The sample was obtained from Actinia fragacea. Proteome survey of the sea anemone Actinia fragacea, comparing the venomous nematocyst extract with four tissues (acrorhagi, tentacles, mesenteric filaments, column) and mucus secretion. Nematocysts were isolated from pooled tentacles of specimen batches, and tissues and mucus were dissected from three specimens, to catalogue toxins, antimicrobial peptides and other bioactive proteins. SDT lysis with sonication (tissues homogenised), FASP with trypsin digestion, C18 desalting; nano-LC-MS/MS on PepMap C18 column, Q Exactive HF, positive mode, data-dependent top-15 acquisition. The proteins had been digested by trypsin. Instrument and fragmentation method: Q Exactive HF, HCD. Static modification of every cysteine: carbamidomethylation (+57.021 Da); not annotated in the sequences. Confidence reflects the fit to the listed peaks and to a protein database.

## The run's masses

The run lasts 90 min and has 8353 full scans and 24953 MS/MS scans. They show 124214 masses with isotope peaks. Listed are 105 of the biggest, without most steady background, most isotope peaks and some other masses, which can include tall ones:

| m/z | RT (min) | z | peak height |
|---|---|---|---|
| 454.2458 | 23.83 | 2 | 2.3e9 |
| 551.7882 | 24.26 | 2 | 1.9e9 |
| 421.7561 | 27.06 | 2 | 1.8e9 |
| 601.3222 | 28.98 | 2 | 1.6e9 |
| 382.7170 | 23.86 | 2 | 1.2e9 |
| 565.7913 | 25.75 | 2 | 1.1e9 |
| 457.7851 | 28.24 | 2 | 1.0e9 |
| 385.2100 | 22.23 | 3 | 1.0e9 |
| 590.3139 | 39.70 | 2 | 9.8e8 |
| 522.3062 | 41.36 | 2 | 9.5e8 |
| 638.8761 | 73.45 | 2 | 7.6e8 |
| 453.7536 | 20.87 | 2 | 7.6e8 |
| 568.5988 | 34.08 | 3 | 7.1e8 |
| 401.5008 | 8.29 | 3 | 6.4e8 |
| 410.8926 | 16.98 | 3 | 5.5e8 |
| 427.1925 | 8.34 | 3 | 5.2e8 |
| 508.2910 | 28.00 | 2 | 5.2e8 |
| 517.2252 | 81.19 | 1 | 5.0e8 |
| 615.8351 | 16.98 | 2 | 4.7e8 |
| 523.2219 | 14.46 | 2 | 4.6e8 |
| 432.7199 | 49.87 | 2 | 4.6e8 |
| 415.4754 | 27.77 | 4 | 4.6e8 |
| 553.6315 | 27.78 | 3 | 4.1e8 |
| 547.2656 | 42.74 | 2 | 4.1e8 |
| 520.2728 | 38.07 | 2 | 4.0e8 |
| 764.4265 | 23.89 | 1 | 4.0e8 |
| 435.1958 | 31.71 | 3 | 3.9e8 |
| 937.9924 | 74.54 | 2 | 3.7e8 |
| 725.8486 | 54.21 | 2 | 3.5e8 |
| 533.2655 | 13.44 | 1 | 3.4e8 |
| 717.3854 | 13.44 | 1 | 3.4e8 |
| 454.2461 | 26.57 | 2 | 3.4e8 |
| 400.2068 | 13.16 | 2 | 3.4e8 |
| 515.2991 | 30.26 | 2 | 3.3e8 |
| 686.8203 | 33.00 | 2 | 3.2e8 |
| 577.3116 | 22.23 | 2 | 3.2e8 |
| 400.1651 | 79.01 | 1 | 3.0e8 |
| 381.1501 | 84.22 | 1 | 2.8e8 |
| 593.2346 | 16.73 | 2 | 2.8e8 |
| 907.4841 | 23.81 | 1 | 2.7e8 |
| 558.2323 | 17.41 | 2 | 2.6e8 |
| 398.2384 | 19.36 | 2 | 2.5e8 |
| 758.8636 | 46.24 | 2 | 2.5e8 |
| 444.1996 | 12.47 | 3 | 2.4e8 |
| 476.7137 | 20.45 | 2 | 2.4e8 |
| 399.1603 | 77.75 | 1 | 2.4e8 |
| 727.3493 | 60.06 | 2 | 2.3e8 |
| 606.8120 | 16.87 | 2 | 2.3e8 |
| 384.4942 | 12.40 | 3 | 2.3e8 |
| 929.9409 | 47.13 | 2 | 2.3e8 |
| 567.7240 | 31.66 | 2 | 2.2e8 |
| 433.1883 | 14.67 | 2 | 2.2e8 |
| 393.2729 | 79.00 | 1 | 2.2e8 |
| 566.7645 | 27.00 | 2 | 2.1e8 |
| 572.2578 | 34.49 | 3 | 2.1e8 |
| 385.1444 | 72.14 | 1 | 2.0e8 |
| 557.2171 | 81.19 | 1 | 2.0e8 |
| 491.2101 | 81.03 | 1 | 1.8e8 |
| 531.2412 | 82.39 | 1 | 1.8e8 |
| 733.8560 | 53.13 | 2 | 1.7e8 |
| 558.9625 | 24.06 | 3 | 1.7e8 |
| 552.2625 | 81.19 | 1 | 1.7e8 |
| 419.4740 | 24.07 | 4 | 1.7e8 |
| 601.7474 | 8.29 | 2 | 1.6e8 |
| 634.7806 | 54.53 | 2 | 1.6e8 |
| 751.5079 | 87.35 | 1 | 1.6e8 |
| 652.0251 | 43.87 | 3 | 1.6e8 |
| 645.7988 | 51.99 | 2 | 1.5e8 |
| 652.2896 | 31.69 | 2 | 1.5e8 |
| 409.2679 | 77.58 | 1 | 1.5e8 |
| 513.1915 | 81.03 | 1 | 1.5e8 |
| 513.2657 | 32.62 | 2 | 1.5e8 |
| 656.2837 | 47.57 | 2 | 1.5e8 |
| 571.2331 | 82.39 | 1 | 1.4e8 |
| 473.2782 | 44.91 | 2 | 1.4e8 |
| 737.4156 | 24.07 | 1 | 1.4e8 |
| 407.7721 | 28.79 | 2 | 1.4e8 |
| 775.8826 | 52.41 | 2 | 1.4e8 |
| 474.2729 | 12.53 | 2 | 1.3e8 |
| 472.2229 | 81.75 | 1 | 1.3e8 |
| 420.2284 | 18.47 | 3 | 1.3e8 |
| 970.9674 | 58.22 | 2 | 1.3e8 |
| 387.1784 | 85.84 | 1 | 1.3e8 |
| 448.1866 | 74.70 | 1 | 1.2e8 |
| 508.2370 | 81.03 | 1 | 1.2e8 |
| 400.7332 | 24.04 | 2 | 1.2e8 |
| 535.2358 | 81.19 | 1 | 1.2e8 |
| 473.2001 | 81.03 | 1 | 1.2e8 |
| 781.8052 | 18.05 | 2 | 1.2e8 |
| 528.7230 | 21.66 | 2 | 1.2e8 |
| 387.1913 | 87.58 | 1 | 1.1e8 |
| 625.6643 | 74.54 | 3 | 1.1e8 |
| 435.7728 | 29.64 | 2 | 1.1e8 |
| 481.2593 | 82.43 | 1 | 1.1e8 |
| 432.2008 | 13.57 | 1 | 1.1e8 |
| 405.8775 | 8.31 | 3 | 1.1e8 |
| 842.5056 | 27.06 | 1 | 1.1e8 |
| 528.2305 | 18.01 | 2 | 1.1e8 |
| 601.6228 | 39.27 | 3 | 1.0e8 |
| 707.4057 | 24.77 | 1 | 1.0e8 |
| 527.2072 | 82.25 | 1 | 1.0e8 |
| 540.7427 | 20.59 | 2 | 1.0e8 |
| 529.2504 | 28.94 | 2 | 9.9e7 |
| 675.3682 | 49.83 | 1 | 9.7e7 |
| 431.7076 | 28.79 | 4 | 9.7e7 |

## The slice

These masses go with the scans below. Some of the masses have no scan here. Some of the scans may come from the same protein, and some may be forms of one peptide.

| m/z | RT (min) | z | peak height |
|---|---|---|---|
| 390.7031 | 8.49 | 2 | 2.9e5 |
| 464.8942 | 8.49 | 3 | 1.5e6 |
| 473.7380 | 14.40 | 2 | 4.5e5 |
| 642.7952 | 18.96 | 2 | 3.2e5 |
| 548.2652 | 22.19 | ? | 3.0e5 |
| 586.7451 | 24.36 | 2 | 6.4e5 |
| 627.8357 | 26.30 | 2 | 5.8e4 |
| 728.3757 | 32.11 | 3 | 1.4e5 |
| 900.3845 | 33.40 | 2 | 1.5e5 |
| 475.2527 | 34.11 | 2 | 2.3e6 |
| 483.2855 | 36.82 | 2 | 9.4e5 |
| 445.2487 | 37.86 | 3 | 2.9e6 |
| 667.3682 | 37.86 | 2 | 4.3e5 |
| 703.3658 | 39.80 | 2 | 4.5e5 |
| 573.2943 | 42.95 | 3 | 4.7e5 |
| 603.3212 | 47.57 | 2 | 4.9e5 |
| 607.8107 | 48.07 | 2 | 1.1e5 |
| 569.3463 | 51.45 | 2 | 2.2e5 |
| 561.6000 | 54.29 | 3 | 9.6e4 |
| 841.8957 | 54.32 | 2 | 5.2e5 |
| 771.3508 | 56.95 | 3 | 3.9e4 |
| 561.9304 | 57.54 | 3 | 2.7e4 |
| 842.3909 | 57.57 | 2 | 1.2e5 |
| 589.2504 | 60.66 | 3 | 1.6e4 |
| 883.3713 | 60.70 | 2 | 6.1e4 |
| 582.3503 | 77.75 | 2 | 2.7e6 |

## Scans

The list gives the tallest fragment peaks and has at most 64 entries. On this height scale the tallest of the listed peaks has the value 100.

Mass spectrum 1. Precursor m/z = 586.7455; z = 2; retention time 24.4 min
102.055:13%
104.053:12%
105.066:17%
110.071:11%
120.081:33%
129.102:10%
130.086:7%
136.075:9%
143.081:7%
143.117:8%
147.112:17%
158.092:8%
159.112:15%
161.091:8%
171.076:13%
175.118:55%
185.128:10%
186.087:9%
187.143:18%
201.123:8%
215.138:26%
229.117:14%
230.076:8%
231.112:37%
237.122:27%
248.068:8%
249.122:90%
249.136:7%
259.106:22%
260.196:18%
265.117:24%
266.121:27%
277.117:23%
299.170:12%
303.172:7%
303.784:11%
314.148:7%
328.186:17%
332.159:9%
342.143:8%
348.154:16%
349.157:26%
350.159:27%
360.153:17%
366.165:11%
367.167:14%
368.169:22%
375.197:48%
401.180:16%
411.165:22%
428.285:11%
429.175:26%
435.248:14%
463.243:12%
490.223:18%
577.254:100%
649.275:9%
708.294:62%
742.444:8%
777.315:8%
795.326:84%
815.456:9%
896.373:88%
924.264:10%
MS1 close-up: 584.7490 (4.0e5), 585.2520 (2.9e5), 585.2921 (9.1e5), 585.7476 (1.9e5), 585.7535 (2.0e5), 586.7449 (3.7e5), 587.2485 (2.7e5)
Potential peptides: {"EFTSMSDAER": "near certain, 99%"}
Ion assignments:
a1 102.055
imm M 104.053
imm F 120.081
y1-NH3 158.092
y1 175.118
a2 249.122
b2-H2O 259.106
b2 277.117
b3-H2O 360.153
y3 375.197
y4 490.223
y5 577.254
y6 708.294
y7-H2O 777.315
y7 795.326
y8 896.373

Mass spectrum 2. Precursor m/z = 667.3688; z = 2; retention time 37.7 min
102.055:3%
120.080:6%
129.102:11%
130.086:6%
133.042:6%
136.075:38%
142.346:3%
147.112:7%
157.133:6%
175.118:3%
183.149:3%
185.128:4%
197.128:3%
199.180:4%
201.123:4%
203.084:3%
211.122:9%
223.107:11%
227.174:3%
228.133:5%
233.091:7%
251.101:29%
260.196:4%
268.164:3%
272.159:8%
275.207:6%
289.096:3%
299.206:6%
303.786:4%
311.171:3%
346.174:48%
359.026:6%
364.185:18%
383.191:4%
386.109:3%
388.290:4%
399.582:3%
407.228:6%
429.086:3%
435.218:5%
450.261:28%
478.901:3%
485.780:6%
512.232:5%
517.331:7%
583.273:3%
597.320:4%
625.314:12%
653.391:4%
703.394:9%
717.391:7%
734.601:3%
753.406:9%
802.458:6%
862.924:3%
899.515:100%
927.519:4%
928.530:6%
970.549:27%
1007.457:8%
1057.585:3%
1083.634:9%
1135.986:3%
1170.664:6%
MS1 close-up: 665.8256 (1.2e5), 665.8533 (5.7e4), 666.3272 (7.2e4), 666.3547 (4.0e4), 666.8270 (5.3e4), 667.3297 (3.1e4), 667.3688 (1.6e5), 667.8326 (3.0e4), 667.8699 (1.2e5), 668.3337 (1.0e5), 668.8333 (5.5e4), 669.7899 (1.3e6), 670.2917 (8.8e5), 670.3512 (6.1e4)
Potential peptides: {"YSLAPVADELKK": "near certain, 99%"}
Ion assignments:
imm E 102.055
y1-H2O 129.102
y1-NH3 130.086
imm Y 136.075
y1 147.112
LA-CO internal 157.133
LA internal 185.128
PV internal 197.128
SL internal 201.123
a2 223.107
b2-H2O 233.091
b2 251.101
APV internal 268.164
SLA internal 272.159
y2 275.207
b3-H2O 346.174
b3 364.185
PVAD internal 383.191
y3 388.290
a4 407.228
b4 435.218
y8 2+ 450.261
y9 2+ 485.780
PVADE internal 512.232
y4 517.331
PVADEL internal 625.314
y6 703.394
y7 802.458
y8 899.515
y9 970.549
y10 1083.634
y11 1170.664

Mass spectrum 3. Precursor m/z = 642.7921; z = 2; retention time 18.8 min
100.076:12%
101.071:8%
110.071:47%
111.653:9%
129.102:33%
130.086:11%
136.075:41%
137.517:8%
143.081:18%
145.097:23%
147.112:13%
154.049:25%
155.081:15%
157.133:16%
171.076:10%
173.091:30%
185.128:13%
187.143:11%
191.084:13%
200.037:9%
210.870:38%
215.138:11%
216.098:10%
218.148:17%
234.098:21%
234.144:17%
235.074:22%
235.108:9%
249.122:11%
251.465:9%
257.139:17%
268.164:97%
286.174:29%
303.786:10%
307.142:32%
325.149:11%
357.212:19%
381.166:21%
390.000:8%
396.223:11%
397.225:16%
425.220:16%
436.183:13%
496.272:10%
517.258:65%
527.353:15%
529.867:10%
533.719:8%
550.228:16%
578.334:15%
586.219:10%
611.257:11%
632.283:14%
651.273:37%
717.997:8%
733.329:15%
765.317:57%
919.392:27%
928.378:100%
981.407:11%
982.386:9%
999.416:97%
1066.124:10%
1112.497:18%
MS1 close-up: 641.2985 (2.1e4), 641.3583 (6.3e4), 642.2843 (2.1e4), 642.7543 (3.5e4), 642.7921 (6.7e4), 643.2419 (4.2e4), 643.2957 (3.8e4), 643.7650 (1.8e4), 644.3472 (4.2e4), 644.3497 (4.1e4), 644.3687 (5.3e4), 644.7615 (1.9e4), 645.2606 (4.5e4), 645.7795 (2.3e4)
Potential peptides: {"ATLAYNTNECK": "very likely, 90%"}
Ion assignments:
y1-H2O 129.102
y1-NH3 130.086
imm Y 136.075
a2 145.097
y1 147.112
b2-H2O 155.081
LA-CO internal 157.133
b2 173.091
LA internal 185.128
TL-CO internal 187.143
TL internal 215.138
NT internal 216.098
AY internal 235.108
b3-H2O 268.164
b3 286.174
y2 307.142
b4 357.212
y3 436.183
y4 550.228
y5 651.273
y6 765.317
y7 928.378
y8-H2O 981.407
y8-NH3 982.386
y8 999.416
y9 1112.497

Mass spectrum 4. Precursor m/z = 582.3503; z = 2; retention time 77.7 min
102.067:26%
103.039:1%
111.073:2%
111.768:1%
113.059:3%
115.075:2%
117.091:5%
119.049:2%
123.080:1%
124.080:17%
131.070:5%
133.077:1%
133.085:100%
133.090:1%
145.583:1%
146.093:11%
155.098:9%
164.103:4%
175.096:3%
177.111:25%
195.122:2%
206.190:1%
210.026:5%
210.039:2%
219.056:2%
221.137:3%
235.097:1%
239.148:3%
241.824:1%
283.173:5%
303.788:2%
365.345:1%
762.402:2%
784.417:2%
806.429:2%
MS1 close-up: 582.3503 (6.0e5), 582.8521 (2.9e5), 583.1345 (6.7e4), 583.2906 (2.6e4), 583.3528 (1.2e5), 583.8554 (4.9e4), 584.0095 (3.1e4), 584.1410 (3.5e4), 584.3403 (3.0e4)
Potential peptides: no confident match

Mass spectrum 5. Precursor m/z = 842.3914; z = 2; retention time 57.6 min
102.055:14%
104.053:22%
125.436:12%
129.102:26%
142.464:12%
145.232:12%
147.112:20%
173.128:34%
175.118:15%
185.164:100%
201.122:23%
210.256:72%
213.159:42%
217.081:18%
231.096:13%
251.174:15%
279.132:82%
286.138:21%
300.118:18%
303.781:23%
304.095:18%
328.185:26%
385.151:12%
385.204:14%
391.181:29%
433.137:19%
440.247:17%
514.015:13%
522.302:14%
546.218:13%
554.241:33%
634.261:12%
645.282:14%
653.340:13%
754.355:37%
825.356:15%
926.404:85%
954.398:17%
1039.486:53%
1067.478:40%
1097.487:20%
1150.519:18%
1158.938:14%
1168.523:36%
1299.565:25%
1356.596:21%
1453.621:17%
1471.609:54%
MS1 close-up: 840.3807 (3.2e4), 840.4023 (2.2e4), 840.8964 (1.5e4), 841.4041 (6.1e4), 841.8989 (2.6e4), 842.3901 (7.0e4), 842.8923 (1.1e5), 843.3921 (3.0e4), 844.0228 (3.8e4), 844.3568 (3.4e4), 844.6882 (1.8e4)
Potential peptides: {"VLN[Deamidated]GMEIGDSLYDEK": "near certain, 99%"}
Ion assignments:
imm E 102.055
imm M 104.053
y1-H2O 129.102
y1 147.112
SL-CO internal 173.128
a2 185.164
SL internal 201.122
b2 213.159
LN[Deamidated]G internal 286.138
N[Deamidated]GM internal 304.095
b3 328.185
b4 385.204
y3 391.181
N[Deamidated]GME internal 433.137
y4 554.241
b6 645.282
y6 754.355
y8 926.404
y9 1039.486
y10-H2O 1150.519
y10 1168.523
y11 1299.565
y12 1356.596
y13-H2O 1453.621
y13 1471.609

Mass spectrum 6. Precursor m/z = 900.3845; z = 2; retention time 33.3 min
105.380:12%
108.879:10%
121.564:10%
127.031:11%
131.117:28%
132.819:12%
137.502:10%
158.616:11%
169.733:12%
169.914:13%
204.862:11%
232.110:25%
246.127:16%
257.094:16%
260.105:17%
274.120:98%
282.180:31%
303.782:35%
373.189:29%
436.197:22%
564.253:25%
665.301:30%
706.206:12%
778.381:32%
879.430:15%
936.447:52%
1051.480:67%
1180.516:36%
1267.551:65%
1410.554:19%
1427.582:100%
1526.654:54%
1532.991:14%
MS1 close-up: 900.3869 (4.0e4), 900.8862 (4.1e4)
Potential peptides: {"LCVCSEDGTLTQCTR": "near certain, 99%"}
Ion assignments:
CV-CO internal 232.110
a2 246.127
CV internal 260.105
b2 274.120
b3 373.189
y3 436.197
y4 564.253
y5 665.301
y6 778.381
y7 879.430
y8 936.447
y9 1051.480
y10 1180.516
y11 1267.551
y12-NH3 1410.554
y12 1427.582
y13 1526.654

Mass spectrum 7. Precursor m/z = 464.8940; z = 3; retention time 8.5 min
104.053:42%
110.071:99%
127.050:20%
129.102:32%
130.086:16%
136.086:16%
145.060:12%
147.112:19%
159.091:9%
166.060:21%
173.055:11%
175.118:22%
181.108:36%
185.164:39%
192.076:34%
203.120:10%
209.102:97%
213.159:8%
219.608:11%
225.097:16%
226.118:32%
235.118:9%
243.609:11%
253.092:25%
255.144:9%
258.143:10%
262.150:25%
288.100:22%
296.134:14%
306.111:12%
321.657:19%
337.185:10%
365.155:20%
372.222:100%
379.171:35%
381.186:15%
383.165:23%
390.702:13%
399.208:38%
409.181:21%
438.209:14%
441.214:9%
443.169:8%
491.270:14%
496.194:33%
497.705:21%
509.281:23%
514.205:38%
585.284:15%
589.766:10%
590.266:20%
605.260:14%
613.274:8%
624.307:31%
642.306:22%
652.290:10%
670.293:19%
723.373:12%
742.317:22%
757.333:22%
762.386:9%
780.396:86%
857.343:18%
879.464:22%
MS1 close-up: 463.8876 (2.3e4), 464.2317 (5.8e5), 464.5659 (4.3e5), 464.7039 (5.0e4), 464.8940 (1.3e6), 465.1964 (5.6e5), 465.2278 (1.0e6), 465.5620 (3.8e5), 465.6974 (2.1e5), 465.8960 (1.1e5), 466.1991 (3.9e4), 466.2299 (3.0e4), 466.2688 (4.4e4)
Potential peptides: {"AHSSMVGVDHPQK": "near certain, 99%"}
Ion assignments:
imm M 104.053
imm H 110.071
y1-H2O 129.102
y1-NH3 130.086
y1 147.112
a2 181.108
b2 209.102
HS internal 225.097
PQ internal 226.118
HP internal 235.118
DH internal 253.092
y4 2+ 255.144
y2-NH3 258.143
SSM-H2O internal 288.100
b3 296.134
SSM internal 306.111
b4-H2O 365.155
y3 372.222
b4 383.165
y7 2+ 390.702
GVDH internal 409.181
y12 3+ 441.214
HSSM internal 443.169
y4-H2O 491.270
b5-H2O 496.194
y4 509.281
b5 514.205
b6 613.274
y5 624.307
b7-H2O 652.290
b7 670.293
y6 723.373
y7-H2O 762.386
y7 780.396
y8 879.464

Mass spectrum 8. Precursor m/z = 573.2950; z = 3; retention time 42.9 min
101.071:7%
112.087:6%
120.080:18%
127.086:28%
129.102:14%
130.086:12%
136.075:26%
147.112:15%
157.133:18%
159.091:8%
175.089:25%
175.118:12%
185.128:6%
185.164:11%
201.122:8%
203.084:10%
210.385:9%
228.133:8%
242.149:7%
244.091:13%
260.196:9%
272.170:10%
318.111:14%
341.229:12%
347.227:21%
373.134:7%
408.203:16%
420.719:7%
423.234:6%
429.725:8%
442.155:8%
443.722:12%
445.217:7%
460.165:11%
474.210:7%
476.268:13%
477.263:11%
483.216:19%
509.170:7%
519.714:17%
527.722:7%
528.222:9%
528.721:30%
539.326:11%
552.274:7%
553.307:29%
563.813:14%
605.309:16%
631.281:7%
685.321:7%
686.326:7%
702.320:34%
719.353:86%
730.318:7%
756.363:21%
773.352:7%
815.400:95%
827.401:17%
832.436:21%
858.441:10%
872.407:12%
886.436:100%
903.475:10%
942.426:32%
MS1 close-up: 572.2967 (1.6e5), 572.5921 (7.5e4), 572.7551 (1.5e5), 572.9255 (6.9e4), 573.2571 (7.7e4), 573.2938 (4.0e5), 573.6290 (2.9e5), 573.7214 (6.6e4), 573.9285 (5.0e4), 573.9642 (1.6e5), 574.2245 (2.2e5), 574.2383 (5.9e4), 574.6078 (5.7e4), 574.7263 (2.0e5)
Potential peptides: {"IARPDFN[Deamidated]AINEESLK": "near certain, 98%"}
Ion assignments:
imm R-NH3 112.087
imm F 120.080
y1-H2O 129.102
y1-NH3 130.086
y1 147.112
a2 157.133
b2 185.128
SL internal 201.122
IN internal 228.133
NE internal 244.091
y2 260.196
b3 341.229
y3 347.227
NEE internal 373.134
b7 2+ 408.203
b8 2+ 443.722
NEES internal 460.165
y4 476.268
b5 553.307
y5 605.309
b12 2+ 686.326
y6-NH3 702.320
y6 719.353
b7 815.400
y7 832.436
a8 858.441
b8 886.436
y8 903.475

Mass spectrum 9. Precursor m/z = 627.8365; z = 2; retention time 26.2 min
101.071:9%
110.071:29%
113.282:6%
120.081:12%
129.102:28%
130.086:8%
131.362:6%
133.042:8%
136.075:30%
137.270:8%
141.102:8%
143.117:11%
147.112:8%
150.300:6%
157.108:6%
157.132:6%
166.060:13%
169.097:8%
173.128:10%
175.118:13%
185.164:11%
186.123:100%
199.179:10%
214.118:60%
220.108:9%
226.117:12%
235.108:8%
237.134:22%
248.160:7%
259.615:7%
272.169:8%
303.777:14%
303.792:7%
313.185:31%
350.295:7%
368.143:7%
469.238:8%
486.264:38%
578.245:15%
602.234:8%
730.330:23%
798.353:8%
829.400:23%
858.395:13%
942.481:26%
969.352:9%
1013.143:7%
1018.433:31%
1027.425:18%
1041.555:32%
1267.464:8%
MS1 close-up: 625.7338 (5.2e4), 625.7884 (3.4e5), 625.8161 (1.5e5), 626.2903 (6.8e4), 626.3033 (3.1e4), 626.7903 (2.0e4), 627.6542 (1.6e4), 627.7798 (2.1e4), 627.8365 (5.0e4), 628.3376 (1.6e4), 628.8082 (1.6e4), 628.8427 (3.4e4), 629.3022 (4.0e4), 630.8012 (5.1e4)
Potential peptides: {"NVVIVDEPQNK": "near certain, 99%"}
Ion assignments:
imm Q 101.071
y1-H2O 129.102
y1-NH3 130.086
y1 147.112
a2 186.123
b2 214.118
PQ internal 226.117
b3 313.185
y4-NH3 469.238
y4 486.264
y6 730.330
y7 829.400
y8 942.481
y9 1041.555

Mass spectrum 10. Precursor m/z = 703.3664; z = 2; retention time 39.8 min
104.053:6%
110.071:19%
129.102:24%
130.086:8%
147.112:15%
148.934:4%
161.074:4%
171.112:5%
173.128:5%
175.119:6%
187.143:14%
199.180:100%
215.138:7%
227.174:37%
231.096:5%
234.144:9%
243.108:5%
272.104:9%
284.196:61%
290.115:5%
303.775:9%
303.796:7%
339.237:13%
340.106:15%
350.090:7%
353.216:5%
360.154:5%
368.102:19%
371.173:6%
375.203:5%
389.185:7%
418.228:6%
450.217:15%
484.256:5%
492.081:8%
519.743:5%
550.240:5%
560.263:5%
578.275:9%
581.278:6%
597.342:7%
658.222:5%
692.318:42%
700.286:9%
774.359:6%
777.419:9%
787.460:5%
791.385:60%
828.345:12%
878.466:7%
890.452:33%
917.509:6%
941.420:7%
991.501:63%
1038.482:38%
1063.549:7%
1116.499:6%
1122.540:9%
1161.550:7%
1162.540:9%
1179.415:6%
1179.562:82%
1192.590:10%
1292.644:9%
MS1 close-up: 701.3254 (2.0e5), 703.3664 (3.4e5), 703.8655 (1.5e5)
Potential peptides: no peptide assigned

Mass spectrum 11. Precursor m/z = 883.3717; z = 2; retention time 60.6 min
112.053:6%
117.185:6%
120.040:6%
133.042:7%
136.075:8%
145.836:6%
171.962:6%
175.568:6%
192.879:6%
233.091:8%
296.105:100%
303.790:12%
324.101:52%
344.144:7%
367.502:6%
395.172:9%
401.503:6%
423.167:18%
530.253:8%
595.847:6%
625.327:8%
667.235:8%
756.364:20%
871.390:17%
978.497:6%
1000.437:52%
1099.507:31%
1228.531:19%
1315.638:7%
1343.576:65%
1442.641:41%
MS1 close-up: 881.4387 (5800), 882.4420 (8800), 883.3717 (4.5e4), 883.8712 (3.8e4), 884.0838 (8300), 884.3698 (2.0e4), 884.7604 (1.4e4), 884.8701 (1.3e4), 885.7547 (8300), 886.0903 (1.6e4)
Potential peptides: {"CYVDEVEDMSSLYR": "near certain, 99%"}
Ion assignments:
a1 133.042
imm Y 136.075
a2 296.105
b2 324.101
VDE internal 344.144
a3 395.172
b3 423.167
y5 625.327
b5 667.235
y6 756.364
y7 871.390
y8 1000.437
y9 1099.507
y10 1228.531
y11 1343.576
y12 1442.641

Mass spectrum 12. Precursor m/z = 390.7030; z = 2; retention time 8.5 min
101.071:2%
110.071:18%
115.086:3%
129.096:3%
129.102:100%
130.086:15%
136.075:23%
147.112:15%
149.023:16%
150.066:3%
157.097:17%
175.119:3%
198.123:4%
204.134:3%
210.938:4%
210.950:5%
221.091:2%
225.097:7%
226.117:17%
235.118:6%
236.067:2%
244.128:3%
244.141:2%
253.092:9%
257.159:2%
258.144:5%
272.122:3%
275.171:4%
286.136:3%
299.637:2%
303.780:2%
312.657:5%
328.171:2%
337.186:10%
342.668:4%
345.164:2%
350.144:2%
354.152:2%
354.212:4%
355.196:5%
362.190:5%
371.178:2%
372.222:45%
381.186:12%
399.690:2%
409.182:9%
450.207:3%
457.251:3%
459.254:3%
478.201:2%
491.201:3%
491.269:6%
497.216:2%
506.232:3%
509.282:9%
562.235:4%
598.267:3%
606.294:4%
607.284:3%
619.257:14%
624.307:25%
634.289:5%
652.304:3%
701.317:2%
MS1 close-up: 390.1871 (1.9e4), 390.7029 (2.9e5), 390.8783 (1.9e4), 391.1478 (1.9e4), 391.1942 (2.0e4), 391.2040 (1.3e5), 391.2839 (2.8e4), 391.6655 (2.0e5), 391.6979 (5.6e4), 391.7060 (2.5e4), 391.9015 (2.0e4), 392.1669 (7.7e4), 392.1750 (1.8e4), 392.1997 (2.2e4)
Relative to scan 7, this peptide measures about 612.27 Da lighter. The two peak together, so the shorter may have broken off the longer in the ion source. Recurring here: that scan's y1, y3, y4 and y5.
Potential peptides: {"GVDHPQK": "near certain, 99%"}
Ion assignments:
imm Q 101.071
imm H 110.071
a2 129.102
y1-NH3 130.086
y1 147.112
b2 157.097
PQ-CO internal 198.123
DH-CO internal 225.097
PQ internal 226.117
HP internal 235.118
a3 244.128
DH internal 253.092
y2-H2O 257.159
y2-NH3 258.144
b3 272.122
y2 275.171
y5 2+ 312.657
DHP internal 350.144
y3-H2O 354.212
y3-NH3 355.196
y6 2+ 362.190
y3 372.222
a4 381.186
b4 409.182
DHPQ internal 478.201
y4-H2O 491.269
b5 506.232
y4 509.282
y5-H2O 606.294
y5-NH3 607.284
y5 624.307
b6 634.289

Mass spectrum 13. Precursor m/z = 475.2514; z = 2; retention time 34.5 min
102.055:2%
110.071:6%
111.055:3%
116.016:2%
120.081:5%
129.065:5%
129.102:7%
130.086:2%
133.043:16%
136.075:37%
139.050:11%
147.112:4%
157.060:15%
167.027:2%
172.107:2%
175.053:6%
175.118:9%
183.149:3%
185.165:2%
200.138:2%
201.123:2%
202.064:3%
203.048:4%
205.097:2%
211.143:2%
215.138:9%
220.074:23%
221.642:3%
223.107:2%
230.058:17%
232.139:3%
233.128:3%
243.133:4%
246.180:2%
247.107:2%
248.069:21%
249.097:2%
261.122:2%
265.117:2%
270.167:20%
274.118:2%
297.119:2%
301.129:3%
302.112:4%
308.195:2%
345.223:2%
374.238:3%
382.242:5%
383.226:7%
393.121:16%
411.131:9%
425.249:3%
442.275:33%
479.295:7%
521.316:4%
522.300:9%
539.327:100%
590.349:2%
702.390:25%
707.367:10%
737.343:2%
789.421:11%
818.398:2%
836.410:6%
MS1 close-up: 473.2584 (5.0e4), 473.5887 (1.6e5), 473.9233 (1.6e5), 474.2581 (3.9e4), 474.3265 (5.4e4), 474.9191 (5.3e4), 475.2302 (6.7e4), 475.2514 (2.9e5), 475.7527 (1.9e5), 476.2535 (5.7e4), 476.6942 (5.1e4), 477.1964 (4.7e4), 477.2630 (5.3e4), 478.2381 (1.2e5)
Potential peptides: {"IEGFENLK": "toss-up, 55%", "anything else": "toss-up, 45%"}
Ion assignments:
imm E 102.055
imm F 120.081
y1-H2O 129.102
y1-NH3 130.086
y1 147.112
a2 215.138
b2 243.133
y3 374.238
y6 707.367
y7-H2O 818.398
y7 836.410

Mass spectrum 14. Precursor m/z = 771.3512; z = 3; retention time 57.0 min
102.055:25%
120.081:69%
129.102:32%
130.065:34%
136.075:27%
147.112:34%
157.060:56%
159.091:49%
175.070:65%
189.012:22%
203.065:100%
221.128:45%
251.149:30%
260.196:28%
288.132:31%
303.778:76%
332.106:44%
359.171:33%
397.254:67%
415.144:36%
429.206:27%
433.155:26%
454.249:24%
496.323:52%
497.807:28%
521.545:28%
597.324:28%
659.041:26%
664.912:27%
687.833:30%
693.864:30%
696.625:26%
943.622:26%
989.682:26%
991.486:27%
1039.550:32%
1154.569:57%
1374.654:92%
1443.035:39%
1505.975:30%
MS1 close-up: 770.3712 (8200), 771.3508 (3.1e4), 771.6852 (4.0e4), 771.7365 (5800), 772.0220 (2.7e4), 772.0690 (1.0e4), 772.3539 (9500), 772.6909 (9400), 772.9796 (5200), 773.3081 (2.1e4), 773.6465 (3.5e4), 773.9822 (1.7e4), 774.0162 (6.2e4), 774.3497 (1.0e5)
Potential peptides: {"SDETWATFGYDDSNQVVHLK": "near certain, 99%"}
Ion assignments:
imm E 102.055
imm F 120.081
y1-H2O 129.102
imm Y 136.075
y1 147.112
imm W 159.091
a2 175.070
b2 203.065
HL internal 251.149
y2 260.196
TW internal 288.132
b3 332.106
TWA internal 359.171
y3 397.254
b4-H2O 415.144
SNQV internal 429.206
b4 433.155
y8-NH3 2+ 454.249
y4 496.323
y12 2+ 687.833
y9 1039.550
y10 1154.569
y12 1374.654

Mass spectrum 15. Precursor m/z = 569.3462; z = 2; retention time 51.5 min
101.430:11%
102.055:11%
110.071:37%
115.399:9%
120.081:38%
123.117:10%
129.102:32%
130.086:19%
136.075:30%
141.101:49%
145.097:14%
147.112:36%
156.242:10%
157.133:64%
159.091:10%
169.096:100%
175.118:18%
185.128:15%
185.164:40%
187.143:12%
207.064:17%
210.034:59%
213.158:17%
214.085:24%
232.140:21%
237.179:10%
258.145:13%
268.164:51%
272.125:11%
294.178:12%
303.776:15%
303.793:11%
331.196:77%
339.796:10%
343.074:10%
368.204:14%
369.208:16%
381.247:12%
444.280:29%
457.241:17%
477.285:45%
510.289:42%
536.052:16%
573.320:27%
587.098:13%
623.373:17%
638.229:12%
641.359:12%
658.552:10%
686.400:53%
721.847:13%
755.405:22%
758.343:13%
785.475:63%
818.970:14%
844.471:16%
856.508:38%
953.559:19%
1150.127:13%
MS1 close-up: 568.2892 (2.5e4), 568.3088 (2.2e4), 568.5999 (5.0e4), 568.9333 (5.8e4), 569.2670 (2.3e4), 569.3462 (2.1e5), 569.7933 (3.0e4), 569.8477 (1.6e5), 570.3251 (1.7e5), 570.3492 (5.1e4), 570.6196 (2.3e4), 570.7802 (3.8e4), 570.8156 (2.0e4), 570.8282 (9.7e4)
Potential peptides: {"AIPAVLEIPSK": "near certain, 99%"}
Ion assignments:
imm E 102.055
y1-H2O 129.102
y1-NH3 130.086
y1 147.112
a2 157.133
b2 185.128
PAV internal 268.164
y3 331.196
IPAV internal 381.247
y4 444.280
y9 2+ 477.285
PAVLE internal 510.289
y5 573.320
PAVLEI internal 623.373
y6 686.400
y7 785.475
y8 856.508
y9 953.559

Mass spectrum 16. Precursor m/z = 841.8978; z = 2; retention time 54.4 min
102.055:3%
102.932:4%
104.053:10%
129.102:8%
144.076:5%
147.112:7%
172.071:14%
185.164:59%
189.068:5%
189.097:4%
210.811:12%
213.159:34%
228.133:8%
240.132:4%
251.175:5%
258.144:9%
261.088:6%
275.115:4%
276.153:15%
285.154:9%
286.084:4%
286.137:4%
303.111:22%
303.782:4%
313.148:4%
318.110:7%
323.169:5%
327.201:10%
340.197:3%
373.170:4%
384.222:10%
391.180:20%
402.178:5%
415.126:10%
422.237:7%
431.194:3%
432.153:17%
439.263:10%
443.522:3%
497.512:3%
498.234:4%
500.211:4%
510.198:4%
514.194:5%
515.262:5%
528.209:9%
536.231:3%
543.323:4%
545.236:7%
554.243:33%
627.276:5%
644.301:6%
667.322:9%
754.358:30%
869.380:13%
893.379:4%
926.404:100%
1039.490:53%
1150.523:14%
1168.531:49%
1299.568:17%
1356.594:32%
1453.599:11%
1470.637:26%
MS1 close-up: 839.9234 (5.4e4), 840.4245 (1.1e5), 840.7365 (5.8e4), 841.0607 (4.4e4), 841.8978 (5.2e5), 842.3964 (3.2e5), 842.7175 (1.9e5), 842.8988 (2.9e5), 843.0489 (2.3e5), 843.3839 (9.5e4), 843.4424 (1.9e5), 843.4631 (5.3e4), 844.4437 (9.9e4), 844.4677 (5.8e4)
Against scan 5, this peptide measures about 0.99 Da lighter. Recurring here: scan 5's y3, y4, y6, y8, y9, y10, y11 and y12. Moved by the same mass: that scan's b3 to 327.201, b4 to 384.222, b6 to 644.301, y13 to 1470.637.
Potential peptides: {"VLNGMEIGDSLYDEK": "near certain, 99%"}
Ion assignments:
imm E 102.055
imm M 104.053
y1-H2O 129.102
NG-CO internal 144.076
y1 147.112
NG internal 172.071
a2 185.164
GM internal 189.068
b2 213.159
LN internal 228.133
y2-H2O 258.144
ME internal 261.088
y2 276.153
LNG internal 285.154
IGD internal 286.137
NGM internal 303.111
GME internal 318.110
b3 327.201
y3-H2O 373.170
b4 384.222
y3 391.180
GMEI internal 431.194
NGME internal 432.153
b5-NH3 498.234
b5 515.262
y4-H2O 536.231
y4 554.243
b6-NH3 627.276
b6 644.301
y5 667.322
y6 754.358
y7 869.380
y8 926.404
y9 1039.490
y10-H2O 1150.523
y10 1168.531
y11 1299.568
y12 1356.594
y13-NH3 1453.599
y13 1470.637

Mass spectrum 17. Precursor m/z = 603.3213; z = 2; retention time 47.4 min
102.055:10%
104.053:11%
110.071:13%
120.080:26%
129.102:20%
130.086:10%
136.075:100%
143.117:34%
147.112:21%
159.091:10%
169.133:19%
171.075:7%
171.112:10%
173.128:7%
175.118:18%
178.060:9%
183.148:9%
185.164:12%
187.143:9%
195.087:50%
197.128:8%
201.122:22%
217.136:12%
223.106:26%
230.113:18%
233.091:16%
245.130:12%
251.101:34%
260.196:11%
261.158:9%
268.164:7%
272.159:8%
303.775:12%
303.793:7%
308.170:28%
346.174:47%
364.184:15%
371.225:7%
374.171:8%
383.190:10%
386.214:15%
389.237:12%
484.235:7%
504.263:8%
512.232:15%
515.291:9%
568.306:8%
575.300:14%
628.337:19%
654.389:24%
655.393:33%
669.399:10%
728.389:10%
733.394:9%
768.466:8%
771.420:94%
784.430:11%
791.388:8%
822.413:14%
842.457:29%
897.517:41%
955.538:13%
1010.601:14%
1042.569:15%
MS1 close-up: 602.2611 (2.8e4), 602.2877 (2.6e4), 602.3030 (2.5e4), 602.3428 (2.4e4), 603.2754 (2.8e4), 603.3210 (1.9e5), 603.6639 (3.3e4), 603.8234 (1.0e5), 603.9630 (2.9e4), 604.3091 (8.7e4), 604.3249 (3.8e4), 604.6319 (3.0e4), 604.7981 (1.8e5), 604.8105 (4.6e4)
Against scan 2, the neutral mass is about 128.10 Da lighter. Shared peaks include that scan's b2, b3 and y1. Shifted by that mass, divided by the ion's charge: scan 2's y3 to 260.196 (y2 here), y4 to 389.237 (y3 here), y6 to 575.300 (y5 here), y8 to 771.420 (y7 here), y8 2+ to 386.214 (y7 2+ here).
Potential peptides: {"YSLAPVADELK": "near certain, 99%"}
Ion assignments:
imm E 102.055
y1-H2O 129.102
y1-NH3 130.086
imm Y 136.075
VA-CO internal 143.117
y1 147.112
PV-CO internal 169.133
VA internal 171.112
SL-CO internal 173.128
PV internal 197.128
SL internal 201.122
a2 223.106
b2-H2O 233.091
b2 251.101
y2 260.196
APV internal 268.164
SLA internal 272.159
b3-H2O 346.174
b3 364.184
y3-H2O 371.225
PVAD internal 383.190
y7 2+ 386.214
y3 389.237
y4 504.263
PVADE internal 512.232
y5 575.300
y7 771.420
y8 842.457
y9 955.538
y10 1042.569

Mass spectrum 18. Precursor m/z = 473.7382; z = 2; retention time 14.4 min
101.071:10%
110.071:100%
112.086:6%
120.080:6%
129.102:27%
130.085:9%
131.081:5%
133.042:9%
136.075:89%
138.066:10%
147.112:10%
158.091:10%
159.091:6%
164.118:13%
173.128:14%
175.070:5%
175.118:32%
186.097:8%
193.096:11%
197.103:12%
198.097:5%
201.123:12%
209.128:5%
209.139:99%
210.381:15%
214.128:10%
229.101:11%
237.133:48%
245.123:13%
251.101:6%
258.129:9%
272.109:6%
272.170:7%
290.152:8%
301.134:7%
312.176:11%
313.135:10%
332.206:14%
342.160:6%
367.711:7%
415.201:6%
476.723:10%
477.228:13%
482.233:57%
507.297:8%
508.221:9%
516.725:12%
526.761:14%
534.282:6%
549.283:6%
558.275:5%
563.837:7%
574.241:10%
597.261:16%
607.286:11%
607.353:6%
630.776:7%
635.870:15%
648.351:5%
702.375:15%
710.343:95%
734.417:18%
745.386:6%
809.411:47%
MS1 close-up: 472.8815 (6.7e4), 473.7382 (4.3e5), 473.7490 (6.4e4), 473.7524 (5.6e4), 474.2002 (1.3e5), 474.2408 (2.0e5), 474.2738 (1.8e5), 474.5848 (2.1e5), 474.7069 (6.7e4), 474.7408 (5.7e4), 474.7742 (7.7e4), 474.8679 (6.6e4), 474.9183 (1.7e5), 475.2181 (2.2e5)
Potential peptides: {"HVLDGYSR": "near certain, 99%"}
Ion assignments:
imm H 110.071
imm R-NH3 112.086
imm Y 136.075
y1-NH3 158.091
y1 175.118
a2 209.139
b2 237.133
y2-NH3 245.123
YS internal 251.101
b3-H2O 332.206
y4 482.233
y5 597.261
y6 710.343
y7 809.411

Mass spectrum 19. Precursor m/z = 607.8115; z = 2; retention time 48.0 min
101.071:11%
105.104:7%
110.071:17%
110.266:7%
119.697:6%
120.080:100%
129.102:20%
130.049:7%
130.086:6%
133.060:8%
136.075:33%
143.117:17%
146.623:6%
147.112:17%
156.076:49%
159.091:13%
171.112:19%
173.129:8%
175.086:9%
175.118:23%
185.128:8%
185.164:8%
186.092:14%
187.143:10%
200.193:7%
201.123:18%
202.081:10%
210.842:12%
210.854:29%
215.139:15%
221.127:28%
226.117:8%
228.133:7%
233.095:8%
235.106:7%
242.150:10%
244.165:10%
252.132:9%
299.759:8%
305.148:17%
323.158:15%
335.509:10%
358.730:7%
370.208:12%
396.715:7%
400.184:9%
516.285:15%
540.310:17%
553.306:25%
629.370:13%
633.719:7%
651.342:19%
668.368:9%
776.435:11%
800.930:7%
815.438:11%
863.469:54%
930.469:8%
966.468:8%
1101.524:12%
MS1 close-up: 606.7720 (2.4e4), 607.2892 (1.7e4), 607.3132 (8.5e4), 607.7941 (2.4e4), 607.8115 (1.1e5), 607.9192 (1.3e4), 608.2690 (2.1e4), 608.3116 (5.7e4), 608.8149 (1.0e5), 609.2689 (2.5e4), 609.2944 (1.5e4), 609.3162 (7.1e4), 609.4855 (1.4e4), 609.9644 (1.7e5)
Potential peptides: {"LGNDFQGLTIH": "near certain, 99%"}
Ion assignments:
imm Q 101.071
imm H 110.071
imm F 120.080
a2 143.117
y1 156.076
b2 171.112
y3 370.208
b4 400.184
y5 540.310
y6-NH3 651.342
y6 668.368
y7 815.438
y8 930.469
y10 1101.524

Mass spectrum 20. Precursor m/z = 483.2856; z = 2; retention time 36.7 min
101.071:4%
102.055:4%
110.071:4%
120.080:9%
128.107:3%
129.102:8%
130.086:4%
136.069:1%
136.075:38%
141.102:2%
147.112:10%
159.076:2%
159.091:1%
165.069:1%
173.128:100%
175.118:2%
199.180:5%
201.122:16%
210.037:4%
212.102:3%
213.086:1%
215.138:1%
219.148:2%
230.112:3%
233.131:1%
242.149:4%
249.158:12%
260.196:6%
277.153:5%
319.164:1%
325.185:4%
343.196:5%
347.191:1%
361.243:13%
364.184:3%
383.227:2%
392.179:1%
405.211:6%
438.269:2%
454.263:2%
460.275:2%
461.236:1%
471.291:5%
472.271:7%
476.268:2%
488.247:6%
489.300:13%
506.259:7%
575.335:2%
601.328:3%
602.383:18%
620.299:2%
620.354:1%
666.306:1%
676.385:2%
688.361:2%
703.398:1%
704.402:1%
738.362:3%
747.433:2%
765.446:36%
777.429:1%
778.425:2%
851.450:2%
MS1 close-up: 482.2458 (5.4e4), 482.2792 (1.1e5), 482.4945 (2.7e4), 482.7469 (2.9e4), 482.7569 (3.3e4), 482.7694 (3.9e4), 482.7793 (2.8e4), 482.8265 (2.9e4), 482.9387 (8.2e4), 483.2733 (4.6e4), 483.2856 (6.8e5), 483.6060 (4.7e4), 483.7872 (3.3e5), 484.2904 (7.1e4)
Potential peptides: {"SLYIQTLK": "near certain, 99%"}
Ion assignments:
imm Q 101.071
y1-H2O 129.102
y1-NH3 130.086
imm Y 136.075
y1 147.112
a2 173.128
b2 201.122
QT-H2O internal 212.102
TL internal 215.138
QT internal 230.112
IQ internal 242.149
LY-CO internal 249.158
y2 260.196
LY internal 277.153
IQT-H2O internal 325.185
IQT internal 343.196
y3 361.243
b3 364.184
y6 2+ 383.227
YIQ internal 405.211
y4-H2O 471.291
y4-NH3 472.271
y4 489.300
YIQT internal 506.259
y5 602.383
b6-H2O 688.361
y6-H2O 747.433
y6 765.446

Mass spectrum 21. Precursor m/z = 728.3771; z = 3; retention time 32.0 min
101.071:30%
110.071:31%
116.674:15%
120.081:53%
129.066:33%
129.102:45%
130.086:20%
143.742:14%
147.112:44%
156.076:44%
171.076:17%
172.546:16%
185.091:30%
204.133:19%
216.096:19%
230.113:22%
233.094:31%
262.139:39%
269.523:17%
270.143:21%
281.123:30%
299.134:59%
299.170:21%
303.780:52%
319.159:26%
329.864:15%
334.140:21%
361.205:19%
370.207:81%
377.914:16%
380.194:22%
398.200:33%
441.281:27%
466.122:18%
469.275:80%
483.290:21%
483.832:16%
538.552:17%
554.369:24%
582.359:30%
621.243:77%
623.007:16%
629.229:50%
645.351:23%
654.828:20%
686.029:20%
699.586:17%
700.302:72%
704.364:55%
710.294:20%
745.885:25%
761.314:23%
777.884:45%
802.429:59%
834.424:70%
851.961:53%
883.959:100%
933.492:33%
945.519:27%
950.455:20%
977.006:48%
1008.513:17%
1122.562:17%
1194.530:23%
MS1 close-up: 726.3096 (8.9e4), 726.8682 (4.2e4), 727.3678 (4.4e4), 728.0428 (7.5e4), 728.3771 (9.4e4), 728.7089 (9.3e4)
Potential peptides: {"GATSVVLM[Oxidation]SHLGRPDGQVVDK isolated at M+1": "near certain, 98%"}
Ion assignments:
a2 101.071
imm H 110.071
b2 129.066
y1-H2O 129.102
y1-NH3 130.086
y1 147.112
b3 230.113
y2 262.139
b4-H2O 299.134
y3 361.205
b5-H2O 398.200
y6 645.351
b13-NH3 2+ 654.828
y13 2+ 704.364
y14-CH4SO 2+ 745.885
y14 2+ 777.884
y15-CH4SO 2+ 802.429
y15 2+ 834.424
y16-CH4SO 2+ 851.961
y16 2+ 883.959
y17 2+ 933.492
y18 2+ 977.006

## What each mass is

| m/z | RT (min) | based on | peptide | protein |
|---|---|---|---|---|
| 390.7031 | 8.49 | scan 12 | GVDHPQK | Phosphoglycerate kinase (A0A6P8IBD6) |
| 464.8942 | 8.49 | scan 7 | AHSSMVGVDHPQK | Phosphoglycerate kinase (A0A6P8IBD6) |
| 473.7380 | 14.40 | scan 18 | HVLDGYSR | V-type proton ATPase subunit F-like (A0A6P8IA46) |
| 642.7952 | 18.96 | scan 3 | ATLAYNTNECK | Glyoxalase domain-containing protein 4-like (A0A6P8HPE6) |
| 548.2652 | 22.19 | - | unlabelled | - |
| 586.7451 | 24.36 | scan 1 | EFTSMSDAER | Uncharacterized protein LOC116297105 (A0A6P8I0S2) |
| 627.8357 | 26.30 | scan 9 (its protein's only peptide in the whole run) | NVVIVDEPQNK | Ras-related protein Rab-21 (A0A6P8HAK0) (rests on one peptide) |
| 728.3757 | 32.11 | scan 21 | GATSVVLM[Oxidation]SHLGRPDGQVVDK isolated at M+1 | Phosphoglycerate kinase (A0A6P8IBD6) |
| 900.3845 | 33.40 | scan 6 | LCVCSEDGTLTQCTR | Uncharacterized protein LOC116297105 (A0A6P8I0S2) |
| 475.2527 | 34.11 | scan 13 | IEGFENLK (uncertain) | Lethal(2) giant larvae protein homolog 1-like isoform X1 (A0A6P8I5D4), if the peptide is right |
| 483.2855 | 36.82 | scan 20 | SLYIQTLK | Uncharacterized protein LOC116297105 (A0A6P8I0S2) |
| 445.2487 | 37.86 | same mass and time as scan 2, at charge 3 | YSLAPVADELKK | Phosphoglycerate kinase (A0A6P8IBD6) |
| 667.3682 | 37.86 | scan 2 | YSLAPVADELKK | Phosphoglycerate kinase (A0A6P8IBD6) |
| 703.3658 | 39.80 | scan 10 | unlabelled | - |
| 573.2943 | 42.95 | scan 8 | IARPDFN[Deamidated]AINEESLK | a variant or close relative of Uncharacterized protein LOC116297105 (A0A6P8I0S2) |
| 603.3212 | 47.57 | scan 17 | YSLAPVADELK | Phosphoglycerate kinase (A0A6P8IBD6) |
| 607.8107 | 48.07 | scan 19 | LGNDFQGLTIH | Glyoxalase domain-containing protein 4-like (A0A6P8HPE6) |
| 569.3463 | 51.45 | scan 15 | AIPAVLEIPSK | V-type proton ATPase subunit F-like (A0A6P8IA46) |
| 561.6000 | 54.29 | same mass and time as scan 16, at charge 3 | VLNGMEIGDSLYDEK | Phosphoglycerate kinase (A0A6P8IBD6) |
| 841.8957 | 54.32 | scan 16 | VLNGMEIGDSLYDEK | Phosphoglycerate kinase (A0A6P8IBD6) |
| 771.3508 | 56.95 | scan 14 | SDETWATFGYDDSNQVVHLK | Coactosin-like protein (A0A6P8HC14) |
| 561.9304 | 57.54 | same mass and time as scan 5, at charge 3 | VLN[Deamidated]GMEIGDSLYDEK | Phosphoglycerate kinase (A0A6P8IBD6) |
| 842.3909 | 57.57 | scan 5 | VLN[Deamidated]GMEIGDSLYDEK | Phosphoglycerate kinase (A0A6P8IBD6) |
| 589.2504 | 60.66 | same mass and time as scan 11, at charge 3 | CYVDEVEDMSSLYR | Tauropine dehydrogenase-like isoform X2 (A0A6P8ID20) |
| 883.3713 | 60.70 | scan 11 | CYVDEVEDMSSLYR | Tauropine dehydrogenase-like isoform X2 (A0A6P8ID20) |
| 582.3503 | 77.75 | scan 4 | unlabelled | - |

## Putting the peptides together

- Scans 1, 6, 8 and 20: 4 peptides of Uncharacterized protein LOC116297105 (LOC116297105, A0A6P8I0S2, Actinia tenebrosa) or of its close relatives.
- Scans 2, 5, 7, 12, 16, 17 and 21: 6 peptides of Phosphoglycerate kinase (LOC116299999, A0A6P8IBD6, Actinia tenebrosa). These scans cover residues 53-85, 170-182 and 245-259 of its 418 residues.
- Scans 3 and 19: 2 peptides of Glyoxalase domain-containing protein 4-like (LOC116293620, A0A6P8HPE6, Actinia tenebrosa). These scans cover residues 82-92 and 170-180 of its 293 residues.
- Scans 15 and 18: 2 peptides of V-type proton ATPase subunit F-like (LOC116299513, A0A6P8IA46, Actinia tenebrosa). These scans cover residues 117-135 of its 160 residues.